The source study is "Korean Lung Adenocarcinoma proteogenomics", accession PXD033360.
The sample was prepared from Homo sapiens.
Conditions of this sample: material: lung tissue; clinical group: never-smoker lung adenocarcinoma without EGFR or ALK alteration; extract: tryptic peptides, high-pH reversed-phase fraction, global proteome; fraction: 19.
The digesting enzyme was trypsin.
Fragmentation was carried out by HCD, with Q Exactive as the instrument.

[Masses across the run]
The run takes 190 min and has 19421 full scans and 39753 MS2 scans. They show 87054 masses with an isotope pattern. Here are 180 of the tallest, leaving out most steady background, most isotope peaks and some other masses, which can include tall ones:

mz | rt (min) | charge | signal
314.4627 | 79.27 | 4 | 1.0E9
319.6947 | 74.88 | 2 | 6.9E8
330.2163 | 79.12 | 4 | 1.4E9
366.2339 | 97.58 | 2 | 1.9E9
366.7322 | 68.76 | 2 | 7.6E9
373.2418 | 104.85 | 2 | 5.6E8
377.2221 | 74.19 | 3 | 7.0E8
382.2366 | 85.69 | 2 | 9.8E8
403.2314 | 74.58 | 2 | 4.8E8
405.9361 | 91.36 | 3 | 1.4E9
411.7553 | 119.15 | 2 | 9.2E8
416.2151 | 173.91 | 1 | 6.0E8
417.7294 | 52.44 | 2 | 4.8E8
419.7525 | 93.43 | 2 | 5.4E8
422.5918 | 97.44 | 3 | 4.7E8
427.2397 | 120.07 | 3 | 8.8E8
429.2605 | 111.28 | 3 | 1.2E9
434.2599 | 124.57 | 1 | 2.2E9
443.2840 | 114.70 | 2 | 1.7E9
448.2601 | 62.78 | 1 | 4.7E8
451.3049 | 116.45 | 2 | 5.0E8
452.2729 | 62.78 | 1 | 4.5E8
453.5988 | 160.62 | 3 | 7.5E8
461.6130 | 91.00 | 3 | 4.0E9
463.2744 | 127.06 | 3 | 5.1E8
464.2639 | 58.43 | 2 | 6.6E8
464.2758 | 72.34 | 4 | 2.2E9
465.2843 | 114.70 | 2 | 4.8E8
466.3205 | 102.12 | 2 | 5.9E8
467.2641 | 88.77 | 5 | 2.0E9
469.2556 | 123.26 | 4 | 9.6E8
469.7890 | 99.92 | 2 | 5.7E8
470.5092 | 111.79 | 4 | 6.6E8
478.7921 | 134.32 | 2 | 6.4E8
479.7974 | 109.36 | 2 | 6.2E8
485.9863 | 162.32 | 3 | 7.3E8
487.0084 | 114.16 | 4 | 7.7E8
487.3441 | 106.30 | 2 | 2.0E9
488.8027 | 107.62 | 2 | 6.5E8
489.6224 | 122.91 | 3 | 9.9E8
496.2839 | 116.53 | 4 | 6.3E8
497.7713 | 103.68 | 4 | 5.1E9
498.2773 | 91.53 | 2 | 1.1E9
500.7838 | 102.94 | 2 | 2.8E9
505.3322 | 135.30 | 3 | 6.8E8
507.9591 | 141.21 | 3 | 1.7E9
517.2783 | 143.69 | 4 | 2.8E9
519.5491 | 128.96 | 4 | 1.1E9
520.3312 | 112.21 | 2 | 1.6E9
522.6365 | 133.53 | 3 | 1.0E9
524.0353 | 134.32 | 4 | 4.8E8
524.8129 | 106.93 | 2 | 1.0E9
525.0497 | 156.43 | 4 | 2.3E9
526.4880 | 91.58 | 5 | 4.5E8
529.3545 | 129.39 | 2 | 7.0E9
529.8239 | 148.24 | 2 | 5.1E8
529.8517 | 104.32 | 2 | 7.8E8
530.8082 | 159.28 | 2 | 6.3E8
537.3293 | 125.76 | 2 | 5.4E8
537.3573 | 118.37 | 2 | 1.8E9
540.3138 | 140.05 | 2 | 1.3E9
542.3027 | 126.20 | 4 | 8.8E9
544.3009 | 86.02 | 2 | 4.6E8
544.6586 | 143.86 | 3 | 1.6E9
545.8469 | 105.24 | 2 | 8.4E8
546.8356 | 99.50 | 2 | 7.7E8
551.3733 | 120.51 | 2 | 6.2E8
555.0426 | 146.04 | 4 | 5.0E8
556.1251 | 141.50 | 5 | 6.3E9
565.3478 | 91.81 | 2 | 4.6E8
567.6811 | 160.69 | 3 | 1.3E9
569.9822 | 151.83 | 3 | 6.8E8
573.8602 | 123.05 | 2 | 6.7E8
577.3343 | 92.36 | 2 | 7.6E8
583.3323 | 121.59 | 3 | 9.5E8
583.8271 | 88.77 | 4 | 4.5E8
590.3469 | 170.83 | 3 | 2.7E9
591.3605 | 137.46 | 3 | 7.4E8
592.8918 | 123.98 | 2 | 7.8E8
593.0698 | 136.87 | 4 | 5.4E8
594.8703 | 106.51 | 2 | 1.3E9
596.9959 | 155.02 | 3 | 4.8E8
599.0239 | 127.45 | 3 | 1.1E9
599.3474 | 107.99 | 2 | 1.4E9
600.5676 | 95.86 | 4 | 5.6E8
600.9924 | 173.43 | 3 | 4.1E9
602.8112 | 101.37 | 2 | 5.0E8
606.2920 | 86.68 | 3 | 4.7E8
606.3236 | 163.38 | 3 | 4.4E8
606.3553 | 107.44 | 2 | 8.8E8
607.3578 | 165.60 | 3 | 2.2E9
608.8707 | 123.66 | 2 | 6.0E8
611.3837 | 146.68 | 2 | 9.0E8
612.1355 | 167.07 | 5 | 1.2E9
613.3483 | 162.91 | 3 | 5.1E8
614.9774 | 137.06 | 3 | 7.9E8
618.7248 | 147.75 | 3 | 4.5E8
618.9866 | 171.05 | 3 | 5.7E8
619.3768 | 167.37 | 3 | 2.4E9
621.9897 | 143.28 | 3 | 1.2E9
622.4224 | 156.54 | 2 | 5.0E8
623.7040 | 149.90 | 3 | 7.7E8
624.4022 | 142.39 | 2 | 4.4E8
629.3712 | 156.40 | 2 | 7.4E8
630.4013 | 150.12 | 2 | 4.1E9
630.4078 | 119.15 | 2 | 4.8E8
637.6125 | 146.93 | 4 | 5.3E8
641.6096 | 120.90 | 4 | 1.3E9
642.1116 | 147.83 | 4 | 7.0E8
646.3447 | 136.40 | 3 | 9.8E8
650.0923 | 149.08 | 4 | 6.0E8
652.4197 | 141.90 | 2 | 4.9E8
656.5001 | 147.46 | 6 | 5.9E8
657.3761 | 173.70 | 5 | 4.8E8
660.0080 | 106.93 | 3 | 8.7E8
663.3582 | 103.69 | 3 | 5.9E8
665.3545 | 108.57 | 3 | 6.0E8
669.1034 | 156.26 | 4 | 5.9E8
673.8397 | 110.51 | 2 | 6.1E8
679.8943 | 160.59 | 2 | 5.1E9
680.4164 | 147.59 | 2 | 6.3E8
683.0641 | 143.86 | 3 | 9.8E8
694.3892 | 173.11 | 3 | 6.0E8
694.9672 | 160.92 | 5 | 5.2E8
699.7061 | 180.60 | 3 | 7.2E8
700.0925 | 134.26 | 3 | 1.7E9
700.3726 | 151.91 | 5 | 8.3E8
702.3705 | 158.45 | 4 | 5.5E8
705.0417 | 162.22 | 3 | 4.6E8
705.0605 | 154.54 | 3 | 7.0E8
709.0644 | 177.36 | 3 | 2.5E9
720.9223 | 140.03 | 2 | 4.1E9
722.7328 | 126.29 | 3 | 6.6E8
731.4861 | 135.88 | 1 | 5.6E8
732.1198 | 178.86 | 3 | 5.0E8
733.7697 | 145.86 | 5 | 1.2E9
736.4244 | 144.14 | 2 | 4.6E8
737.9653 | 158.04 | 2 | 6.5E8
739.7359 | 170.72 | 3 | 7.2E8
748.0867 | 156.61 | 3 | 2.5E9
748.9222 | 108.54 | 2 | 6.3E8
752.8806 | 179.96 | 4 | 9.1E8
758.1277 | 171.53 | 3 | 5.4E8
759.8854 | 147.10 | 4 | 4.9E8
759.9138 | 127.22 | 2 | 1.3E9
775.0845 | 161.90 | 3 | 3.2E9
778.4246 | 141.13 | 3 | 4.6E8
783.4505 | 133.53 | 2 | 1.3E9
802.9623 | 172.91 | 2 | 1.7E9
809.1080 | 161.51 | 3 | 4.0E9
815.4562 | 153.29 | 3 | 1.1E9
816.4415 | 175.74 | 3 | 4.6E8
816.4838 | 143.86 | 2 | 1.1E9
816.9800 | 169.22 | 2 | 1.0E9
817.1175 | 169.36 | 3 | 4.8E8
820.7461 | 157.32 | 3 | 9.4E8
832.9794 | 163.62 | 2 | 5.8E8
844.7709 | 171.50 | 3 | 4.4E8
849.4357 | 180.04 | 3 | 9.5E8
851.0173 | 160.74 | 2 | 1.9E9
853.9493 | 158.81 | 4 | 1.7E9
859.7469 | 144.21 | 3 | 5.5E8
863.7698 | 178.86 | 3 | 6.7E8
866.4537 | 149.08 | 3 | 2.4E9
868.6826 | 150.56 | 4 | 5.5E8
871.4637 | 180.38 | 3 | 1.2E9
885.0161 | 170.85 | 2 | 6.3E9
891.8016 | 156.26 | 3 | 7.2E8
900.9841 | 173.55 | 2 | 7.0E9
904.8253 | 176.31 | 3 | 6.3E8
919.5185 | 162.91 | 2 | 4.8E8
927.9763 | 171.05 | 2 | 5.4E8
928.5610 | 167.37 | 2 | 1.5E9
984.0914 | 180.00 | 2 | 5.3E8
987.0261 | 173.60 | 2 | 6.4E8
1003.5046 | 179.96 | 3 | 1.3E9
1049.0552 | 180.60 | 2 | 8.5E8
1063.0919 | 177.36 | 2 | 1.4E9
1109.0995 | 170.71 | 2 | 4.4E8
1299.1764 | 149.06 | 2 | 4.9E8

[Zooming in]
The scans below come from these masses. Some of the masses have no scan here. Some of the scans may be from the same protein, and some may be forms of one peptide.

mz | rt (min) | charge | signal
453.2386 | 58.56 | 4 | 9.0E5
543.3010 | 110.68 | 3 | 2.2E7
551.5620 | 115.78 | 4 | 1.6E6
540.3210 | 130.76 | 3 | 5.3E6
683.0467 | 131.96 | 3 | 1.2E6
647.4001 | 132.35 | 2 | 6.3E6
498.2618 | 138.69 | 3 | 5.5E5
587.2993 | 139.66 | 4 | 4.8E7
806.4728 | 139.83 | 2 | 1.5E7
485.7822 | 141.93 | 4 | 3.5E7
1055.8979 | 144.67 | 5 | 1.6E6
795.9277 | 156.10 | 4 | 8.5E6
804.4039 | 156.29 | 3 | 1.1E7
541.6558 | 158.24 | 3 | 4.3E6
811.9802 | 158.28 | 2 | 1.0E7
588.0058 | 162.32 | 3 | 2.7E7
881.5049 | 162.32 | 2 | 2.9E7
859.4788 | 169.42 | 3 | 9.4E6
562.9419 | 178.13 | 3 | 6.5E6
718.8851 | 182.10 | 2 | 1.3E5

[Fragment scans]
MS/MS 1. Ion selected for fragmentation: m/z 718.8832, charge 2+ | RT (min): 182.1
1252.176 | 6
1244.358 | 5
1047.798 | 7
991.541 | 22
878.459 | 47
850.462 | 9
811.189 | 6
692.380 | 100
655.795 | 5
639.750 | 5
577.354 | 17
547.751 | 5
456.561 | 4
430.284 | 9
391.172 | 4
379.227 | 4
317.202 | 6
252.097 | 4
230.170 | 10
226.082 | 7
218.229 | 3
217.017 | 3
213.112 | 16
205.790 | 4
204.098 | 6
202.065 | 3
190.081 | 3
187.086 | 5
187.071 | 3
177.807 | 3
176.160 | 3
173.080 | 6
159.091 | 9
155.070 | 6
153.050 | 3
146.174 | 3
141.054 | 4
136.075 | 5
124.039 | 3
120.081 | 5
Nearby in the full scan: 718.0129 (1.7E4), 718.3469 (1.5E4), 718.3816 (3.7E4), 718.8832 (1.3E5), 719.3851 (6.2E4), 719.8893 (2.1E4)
Top candidate: [+229.1629]-SLFDWLLENA (prob. 0.99)
Assignments: 692.380 b4 | 878.459 b5 | 991.541 b6 | 577.354 b3 | 230.170 intact tag | 850.462 a5 | 430.284 b2 | 159.091 imm(W) | 317.202 b1 | 204.098 y2 | 120.081 imm(F) | 187.071 y2-NH3

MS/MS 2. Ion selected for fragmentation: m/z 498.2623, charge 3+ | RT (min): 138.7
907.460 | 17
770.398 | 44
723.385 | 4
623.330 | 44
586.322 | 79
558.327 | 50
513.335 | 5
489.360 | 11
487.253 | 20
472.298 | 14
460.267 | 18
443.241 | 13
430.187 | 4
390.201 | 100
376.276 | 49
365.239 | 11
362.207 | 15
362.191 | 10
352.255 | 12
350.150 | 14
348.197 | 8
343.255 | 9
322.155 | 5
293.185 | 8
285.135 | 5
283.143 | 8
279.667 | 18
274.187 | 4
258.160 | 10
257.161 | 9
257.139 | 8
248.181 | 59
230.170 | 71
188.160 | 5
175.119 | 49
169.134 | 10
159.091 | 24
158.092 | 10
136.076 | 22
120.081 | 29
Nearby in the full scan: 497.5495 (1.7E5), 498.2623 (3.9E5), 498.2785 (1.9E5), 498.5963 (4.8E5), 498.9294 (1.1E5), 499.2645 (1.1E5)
Top candidate: [+229.1629]-C[+57.0215]PVHFYWVR (prob. 0.99)
Assignments: 390.201 b1 | 586.322 b3 | 230.170 intact tag | 558.327 a3 | 175.119 y1 | 623.330 y4 | 770.398 y5 | 120.081 imm(F) | 159.091 imm(W) | 136.076 imm(Y) | 487.253 b2 | 460.267 y3 | 907.460 y6 | 362.207 a1 | 350.150 internal-YW | 443.241 y3-NH3 | 362.191 b4(2+) | 158.092 y1-NH3 | 257.161 y2-NH3 | 257.139 internal-HF-CO | 322.155 internal-YW-CO | 285.135 internal-HF | 723.385 b4 | 274.187 y2

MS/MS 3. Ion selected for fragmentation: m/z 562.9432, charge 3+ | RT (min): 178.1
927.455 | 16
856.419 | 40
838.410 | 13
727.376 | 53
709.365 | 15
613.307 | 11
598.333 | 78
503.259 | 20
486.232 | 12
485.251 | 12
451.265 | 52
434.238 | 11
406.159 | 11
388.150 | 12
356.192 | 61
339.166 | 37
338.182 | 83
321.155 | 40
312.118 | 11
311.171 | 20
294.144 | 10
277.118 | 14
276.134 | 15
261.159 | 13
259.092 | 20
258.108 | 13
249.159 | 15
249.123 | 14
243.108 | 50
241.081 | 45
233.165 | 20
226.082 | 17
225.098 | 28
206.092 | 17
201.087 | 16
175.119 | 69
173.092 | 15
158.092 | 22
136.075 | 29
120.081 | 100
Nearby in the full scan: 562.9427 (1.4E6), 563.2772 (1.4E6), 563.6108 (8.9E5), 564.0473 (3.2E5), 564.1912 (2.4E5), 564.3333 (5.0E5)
Top candidate: no reliable match

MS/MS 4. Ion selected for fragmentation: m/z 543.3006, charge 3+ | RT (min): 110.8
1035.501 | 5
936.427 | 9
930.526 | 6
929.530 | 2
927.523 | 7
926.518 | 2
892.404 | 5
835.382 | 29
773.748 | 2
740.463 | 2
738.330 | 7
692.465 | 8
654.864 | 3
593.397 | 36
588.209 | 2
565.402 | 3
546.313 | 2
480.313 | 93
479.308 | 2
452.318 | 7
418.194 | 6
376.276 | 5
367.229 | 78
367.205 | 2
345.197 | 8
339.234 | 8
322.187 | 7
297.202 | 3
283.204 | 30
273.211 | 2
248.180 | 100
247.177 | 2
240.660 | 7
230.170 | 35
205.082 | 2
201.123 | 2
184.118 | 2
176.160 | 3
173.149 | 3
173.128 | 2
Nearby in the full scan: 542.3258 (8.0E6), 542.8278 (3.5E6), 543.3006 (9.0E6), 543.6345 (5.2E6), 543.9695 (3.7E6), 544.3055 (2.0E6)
Top candidate: not identified

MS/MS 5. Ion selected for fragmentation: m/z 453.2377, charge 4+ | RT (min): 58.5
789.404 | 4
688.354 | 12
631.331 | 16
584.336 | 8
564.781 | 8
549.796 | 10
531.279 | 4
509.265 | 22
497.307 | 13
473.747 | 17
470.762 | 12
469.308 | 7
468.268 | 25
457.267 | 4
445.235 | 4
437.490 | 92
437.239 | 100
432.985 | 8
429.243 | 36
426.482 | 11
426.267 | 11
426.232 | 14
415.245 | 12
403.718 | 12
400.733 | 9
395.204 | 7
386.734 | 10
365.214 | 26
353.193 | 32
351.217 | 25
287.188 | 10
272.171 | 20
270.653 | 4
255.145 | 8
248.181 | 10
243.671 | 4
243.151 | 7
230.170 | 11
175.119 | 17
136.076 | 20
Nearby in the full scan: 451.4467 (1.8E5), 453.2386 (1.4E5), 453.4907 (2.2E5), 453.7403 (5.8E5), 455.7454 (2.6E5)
Top candidate: [+229.1629]-RGASQAGM[+15.9949]TGYGRPR (prob. 0.99)
Assignments: 437.239 prec-CH4SO(4+) | 437.490 prec-CH4SO(4+)+i | 429.243 b7(2+) | 353.193 y6(2+) | 365.214 b5(2+) | 468.268 y4-NH3 | 136.076 imm(Y) | 272.171 y2 | 175.119 y1 | 631.331 y5-NH3 | 497.307 b3-NH3 | 688.354 y6-NH3 | 403.718 y7(2+) | 230.170 intact tag | 426.267 b2-NH3 | 400.733 b6(2+) | 584.336 b4-NH3 | 255.145 y2-NH3 | 395.204 y7-NH3(2+) | 243.151 y4(2+) | 789.404 y7-NH3

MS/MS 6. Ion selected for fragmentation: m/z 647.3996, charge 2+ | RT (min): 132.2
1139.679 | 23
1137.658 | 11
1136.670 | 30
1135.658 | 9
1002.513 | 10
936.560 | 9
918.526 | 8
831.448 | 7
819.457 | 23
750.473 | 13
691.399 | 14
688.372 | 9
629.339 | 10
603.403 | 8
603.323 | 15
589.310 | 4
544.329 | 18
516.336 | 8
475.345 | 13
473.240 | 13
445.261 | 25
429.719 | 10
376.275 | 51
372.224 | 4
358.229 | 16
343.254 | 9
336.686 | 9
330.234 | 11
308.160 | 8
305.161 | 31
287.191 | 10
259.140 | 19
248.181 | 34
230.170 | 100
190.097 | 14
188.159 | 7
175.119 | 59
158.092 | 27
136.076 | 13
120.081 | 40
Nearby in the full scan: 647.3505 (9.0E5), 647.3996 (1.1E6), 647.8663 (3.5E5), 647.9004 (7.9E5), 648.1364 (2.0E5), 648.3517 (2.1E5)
Top candidate: [+229.1629]-GASVFQVK[+229.1629] (prob. 0.99)
Assignments: 230.170 intact tag | 376.275 y1 | 120.081 imm(F) | 445.261 b3 | 819.457 b6 | 544.329 b4 | 358.229 b2 | 691.399 b5 | 475.345 y2 | 750.473 y4 | 330.234 a2 | 287.191 b1 | 603.403 y3 | 516.336 a4 | 918.526 b7

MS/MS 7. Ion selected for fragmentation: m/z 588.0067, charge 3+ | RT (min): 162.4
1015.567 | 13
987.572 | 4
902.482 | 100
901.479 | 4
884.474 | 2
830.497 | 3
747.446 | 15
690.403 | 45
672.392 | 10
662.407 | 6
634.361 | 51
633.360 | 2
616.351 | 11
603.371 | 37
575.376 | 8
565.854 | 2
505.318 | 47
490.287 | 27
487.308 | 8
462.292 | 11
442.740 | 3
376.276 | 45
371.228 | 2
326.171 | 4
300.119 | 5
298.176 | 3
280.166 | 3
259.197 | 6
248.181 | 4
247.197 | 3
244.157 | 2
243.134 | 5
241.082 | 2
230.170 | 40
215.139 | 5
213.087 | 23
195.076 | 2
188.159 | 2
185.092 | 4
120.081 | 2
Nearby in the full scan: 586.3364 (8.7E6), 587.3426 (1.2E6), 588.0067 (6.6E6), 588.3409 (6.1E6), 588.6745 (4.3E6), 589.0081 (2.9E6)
Top candidate: [+229.1629]-PYLSPDILEEK[+229.1629] (prob. 0.99)
Assignments: 902.482 b6 | 634.361 y3 | 505.318 y2 | 376.276 y1 | 690.403 b4 | 230.170 intact tag | 603.371 b3 | 490.287 b2 | 213.087 internal-PD | 747.446 y4 | 1015.567 b7 | 616.351 y3-H2O | 462.292 a2 | 672.392 b4-H2O | 575.376 a3 | 487.308 y2-H2O | 662.407 a4 | 215.139 internal-LE-CO | 243.134 internal-LE | 300.119 internal-SPD | 185.092 internal-SP | 987.572 a7 | 326.171 internal-PDI | 298.176 internal-LSP | 280.166 internal-LSP-H2O | 244.157 y2-H2O(2+) | 884.474 b6-H2O

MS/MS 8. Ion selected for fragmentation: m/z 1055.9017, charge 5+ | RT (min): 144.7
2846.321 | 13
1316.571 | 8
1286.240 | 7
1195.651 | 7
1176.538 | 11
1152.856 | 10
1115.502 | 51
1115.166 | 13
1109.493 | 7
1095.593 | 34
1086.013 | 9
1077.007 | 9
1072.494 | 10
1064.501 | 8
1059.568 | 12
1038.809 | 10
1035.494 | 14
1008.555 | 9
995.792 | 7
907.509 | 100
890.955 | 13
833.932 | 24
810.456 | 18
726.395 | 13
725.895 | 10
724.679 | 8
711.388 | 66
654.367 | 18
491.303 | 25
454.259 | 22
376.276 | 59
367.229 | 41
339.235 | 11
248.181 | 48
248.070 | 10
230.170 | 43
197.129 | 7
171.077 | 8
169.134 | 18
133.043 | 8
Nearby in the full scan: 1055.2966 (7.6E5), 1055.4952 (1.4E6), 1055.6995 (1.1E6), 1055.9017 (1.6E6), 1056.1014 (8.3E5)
Top candidate: no confident match

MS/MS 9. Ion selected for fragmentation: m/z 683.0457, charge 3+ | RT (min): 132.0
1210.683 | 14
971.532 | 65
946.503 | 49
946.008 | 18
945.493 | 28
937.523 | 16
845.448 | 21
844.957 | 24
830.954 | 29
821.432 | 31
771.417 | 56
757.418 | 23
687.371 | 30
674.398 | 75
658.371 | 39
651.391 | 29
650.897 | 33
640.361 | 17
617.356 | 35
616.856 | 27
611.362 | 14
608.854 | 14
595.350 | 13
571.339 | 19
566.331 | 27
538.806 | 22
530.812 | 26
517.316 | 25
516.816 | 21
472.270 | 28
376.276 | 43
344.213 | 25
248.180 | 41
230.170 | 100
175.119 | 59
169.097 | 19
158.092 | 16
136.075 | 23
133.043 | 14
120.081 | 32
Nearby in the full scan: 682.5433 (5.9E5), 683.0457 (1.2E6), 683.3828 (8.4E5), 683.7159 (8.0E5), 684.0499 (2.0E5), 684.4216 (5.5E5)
Top candidate: [+229.1629]-NQVSYVRPAEPAFLAR (prob. 0.99)
Assignments: 230.170 intact tag | 674.398 y6 | 971.532 y9 | 175.119 y1 | 771.417 b12(2+) | 658.371 b4 | 120.081 imm(F) | 821.432 b5 | 687.371 b10(2+) | 472.270 b2 | 344.213 b1 | 844.957 b13(2+) | 136.075 imm(Y) | 538.806 b7(2+) | 571.339 b3 | 169.097 internal-PA | 640.361 b4-H2O | 158.092 y1-NH3

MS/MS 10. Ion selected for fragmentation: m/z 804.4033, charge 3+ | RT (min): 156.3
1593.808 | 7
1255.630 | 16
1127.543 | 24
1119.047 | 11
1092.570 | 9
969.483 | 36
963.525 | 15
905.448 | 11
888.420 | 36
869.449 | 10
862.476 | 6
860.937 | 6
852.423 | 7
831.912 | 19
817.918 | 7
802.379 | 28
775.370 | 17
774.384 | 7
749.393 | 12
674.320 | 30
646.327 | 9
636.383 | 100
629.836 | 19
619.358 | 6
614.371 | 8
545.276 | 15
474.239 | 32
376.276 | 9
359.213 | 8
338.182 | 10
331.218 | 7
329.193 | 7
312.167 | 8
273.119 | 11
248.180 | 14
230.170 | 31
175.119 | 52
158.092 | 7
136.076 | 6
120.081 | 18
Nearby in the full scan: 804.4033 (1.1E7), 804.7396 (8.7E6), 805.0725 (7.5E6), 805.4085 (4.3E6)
Top candidate: [+229.1629]-AEALMRELDEEGSDPPLPGR (prob. 0.90)
Assignments: 636.383 y6 | 175.119 y1 | 888.420 b14(2+) | 230.170 intact tag | 629.836 b9(2+) | 1119.047 b19(2+) | 614.371 b4 | 312.167 y3-NH3 | 329.193 y3 | 158.092 y1-NH3 | 619.358 y6-NH3

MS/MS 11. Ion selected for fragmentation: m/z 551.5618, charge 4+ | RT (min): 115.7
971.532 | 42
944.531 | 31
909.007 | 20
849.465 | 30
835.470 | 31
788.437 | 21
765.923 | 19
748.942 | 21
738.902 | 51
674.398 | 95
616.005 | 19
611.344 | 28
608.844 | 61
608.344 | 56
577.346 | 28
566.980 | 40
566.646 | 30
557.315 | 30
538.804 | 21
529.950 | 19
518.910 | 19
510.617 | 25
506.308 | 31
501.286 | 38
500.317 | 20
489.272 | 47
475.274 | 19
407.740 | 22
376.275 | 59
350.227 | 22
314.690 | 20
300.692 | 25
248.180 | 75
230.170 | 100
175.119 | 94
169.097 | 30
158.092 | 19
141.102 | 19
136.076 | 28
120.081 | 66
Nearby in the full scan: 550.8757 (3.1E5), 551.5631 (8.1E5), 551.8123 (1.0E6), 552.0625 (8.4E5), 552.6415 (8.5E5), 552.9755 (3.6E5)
Against scan 9, this peptide measures about 156.10 Da heavier. The peaks in common include that scan's y1, y6 and y9. Shifted by that mass, divided by the ion's charge: scan 9's b1 to 500.317 (b2 here), b12(2+) to 849.465 (b13(2+) here).
Top candidate: [+229.1629]-RNQVSYVRPAEPAFLAR (prob. 0.99)
Assignments: 230.170 intact tag | 674.398 y6 | 175.119 y1 | 120.081 imm(F) | 608.844 b8-NH3(2+)+i | 608.344 b8-NH3(2+) | 738.902 y13(2+) | 489.272 b6(2+) | 971.532 y9 | 566.980 b13(3+)+i | 506.308 y4 | 566.646 b13(3+) | 169.097 internal-PA | 849.465 b13(2+) | 136.076 imm(Y) | 577.346 y5 | 611.344 b3-NH3 | 510.617 b11(3+) | 407.740 b5(2+) | 788.437 y14(2+) | 538.804 b7(2+) | 314.690 b3(2+) | 500.317 b2 | 158.092 y1-NH3 | 141.102 internal-PA-CO

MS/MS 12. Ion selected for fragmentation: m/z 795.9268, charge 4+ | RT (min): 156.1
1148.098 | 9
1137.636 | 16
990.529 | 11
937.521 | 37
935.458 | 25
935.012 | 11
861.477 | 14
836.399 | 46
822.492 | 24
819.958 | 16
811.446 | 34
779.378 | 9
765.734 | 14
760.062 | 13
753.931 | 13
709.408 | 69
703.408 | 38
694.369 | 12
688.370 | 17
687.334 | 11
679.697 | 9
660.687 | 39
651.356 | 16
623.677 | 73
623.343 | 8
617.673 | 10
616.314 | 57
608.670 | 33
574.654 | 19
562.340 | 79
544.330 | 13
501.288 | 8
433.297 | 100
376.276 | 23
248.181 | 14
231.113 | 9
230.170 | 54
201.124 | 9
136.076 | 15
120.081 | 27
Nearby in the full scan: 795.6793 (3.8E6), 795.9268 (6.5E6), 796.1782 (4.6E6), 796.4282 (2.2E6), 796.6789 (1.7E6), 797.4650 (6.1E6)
Top candidate: [+229.1629]-AAEDYGVIK[+229.1629]TDM[+15.9949]FQTVDLFEGK[+229.1629] (prob. 0.99)
Assignments: 433.297 y2 | 562.340 y3 | 709.408 y4 | 616.314 b4 | 230.170 intact tag | 836.399 b6 | 703.408 b9(2+) | 937.521 y6 | 811.446 b11(2+) | 120.081 imm(F) | 822.492 y5 | 376.276 y1 | 1137.636 y8 | 136.076 imm(Y) | 544.330 y3-H2O | 753.931 b10(2+) | 201.124 internal-TV | 779.378 b5 | 501.288 b3

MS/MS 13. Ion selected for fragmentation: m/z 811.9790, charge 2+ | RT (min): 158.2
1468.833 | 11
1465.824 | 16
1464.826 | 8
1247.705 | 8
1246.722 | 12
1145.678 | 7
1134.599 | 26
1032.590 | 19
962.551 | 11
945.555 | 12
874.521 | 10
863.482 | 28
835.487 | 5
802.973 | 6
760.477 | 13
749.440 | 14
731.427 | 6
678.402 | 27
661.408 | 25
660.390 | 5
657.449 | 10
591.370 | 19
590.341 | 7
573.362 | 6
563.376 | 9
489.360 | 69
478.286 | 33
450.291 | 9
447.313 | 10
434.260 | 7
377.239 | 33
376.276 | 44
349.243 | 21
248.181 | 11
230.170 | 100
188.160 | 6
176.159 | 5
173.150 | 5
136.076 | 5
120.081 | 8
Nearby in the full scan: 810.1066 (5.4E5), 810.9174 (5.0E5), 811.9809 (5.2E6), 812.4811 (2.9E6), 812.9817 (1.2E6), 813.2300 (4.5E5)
Top candidate: [+229.1629]-FTLSANVGDLK[+229.1629] (prob. 0.99)
Assignments: 230.170 intact tag | 489.360 y2 | 376.276 y1 | 377.239 b1 | 478.286 b2 | 863.482 b6 | 678.402 b4 | 1134.599 b9 | 661.408 y4 | 349.243 a1 | 591.370 b3 | 1032.590 y8 | 749.440 b5 | 760.477 y5 | 1246.722 y10 | 945.555 y7 | 962.551 b7 | 874.521 y6 | 450.291 a2 | 563.376 a3 | 120.081 imm(F) | 1145.678 y9 | 573.362 b3-H2O | 731.427 b5-H2O | 802.973 prec-H2O(2+) | 660.390 b4-H2O | 835.487 a6

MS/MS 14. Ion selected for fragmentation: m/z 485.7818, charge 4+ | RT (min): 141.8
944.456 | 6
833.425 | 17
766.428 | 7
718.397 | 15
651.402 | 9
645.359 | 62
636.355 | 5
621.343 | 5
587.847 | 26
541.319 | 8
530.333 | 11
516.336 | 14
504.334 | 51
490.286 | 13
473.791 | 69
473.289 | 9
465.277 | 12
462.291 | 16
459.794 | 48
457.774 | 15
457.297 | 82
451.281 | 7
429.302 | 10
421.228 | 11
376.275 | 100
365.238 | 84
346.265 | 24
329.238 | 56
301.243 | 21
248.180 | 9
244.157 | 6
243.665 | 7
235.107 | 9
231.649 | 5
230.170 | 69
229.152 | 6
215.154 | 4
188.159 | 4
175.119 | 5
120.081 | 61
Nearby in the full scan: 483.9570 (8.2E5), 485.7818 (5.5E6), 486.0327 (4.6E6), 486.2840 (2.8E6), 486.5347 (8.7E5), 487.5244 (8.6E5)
Top candidate: not identified

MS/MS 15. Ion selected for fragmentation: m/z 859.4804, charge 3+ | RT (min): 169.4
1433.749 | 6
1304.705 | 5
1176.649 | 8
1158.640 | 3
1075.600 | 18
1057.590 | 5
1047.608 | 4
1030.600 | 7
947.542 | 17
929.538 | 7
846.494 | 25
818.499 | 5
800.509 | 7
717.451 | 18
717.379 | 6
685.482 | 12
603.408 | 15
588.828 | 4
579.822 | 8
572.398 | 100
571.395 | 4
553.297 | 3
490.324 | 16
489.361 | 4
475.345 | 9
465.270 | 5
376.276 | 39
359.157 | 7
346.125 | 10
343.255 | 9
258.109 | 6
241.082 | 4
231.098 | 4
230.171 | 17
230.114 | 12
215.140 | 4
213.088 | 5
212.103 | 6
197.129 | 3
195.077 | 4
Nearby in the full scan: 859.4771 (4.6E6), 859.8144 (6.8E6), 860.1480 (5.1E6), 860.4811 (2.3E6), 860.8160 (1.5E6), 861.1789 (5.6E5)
Top candidate: [+229.1629]-LFLNETQTQEITEDIPVK[+229.1629] (prob. 0.99)
Assignments: 572.398 y3 | 376.276 y1 | 846.494 b5 | 717.451 b4 | 1075.600 b7 | 230.171 intact tag | 947.542 b6 | 490.324 b2 | 603.408 b3 | 230.114 internal-TQ | 685.482 y4 | 346.125 internal-TED | 475.345 y2 | 343.255 b1 | 1176.649 b8 | 1030.600 y7 | 359.157 internal-ETQ | 800.509 y5 | 258.109 internal-QE | 212.103 internal-TQ-H2O | 1433.749 b10 | 818.499 a5 | 213.088 internal-ET-H2O | 1304.705 b9 | 1057.590 b7-H2O | 231.098 internal-ET | 215.140 internal-IT | 1047.608 a7 | 197.129 internal-PV | 1158.640 b8-H2O

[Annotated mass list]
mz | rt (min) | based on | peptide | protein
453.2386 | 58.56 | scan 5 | [+229.1629]-RGASQAGM[+15.9949]TGYGRPR | TAGLN
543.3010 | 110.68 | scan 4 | unlabelled | -
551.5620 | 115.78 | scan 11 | [+229.1629]-RNQVSYVRPAEPAFLAR | KIAA1143
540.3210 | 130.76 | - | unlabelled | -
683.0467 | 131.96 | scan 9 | [+229.1629]-NQVSYVRPAEPAFLAR | KIAA1143
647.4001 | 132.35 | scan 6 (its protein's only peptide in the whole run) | [+229.1629]-GASVFQVK[+229.1629] | MAIP1 (rests on one peptide)
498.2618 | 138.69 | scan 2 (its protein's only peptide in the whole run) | [+229.1629]-C[+57.0215]PVHFYWVR | MRPS30 (rests on one peptide)
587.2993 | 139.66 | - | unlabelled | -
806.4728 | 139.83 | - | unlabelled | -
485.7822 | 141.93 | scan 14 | unlabelled | -
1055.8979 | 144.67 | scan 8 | unlabelled | -
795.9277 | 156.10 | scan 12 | [+229.1629]-AAEDYGVIK[+229.1629]TDM[+15.9949]FQTVDLFEGK[+229.1629] | TAGLN
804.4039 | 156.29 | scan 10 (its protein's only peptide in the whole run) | [+229.1629]-AEALMRELDEEGSDPPLPGR | CHLSN (rests on one peptide)
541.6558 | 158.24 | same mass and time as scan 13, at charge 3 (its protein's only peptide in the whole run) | [+229.1629]-FTLSANVGDLK[+229.1629] | VPS16 (rests on one peptide)
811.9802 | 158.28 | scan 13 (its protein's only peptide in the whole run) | [+229.1629]-FTLSANVGDLK[+229.1629] | VPS16 (rests on one peptide)
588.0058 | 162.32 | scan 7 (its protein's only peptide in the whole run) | [+229.1629]-PYLSPDILEEK[+229.1629] | ATL3 (rests on one peptide)
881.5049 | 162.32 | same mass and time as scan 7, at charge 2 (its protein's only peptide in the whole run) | [+229.1629]-PYLSPDILEEK[+229.1629] | ATL3 (rests on one peptide)
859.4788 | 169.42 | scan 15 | [+229.1629]-LFLNETQTQEITEDIPVK[+229.1629] | IARS1
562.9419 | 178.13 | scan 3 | unlabelled | -
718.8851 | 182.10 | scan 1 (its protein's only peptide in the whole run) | [+229.1629]-SLFDWLLENA | AKAP11 (rests on one peptide)

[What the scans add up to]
- Scans 5 and 12: 2 peptides of Transgelin (TAGLN, Q01995). These scans cover residues 100-121 and 183-197 of its 201 residues.
- Scans 9 and 11: 2 peptides of Uncharacterized protein KIAA1143 (KIAA1143, Q96AT1). These scans cover residues 4-20 of its 154 residues.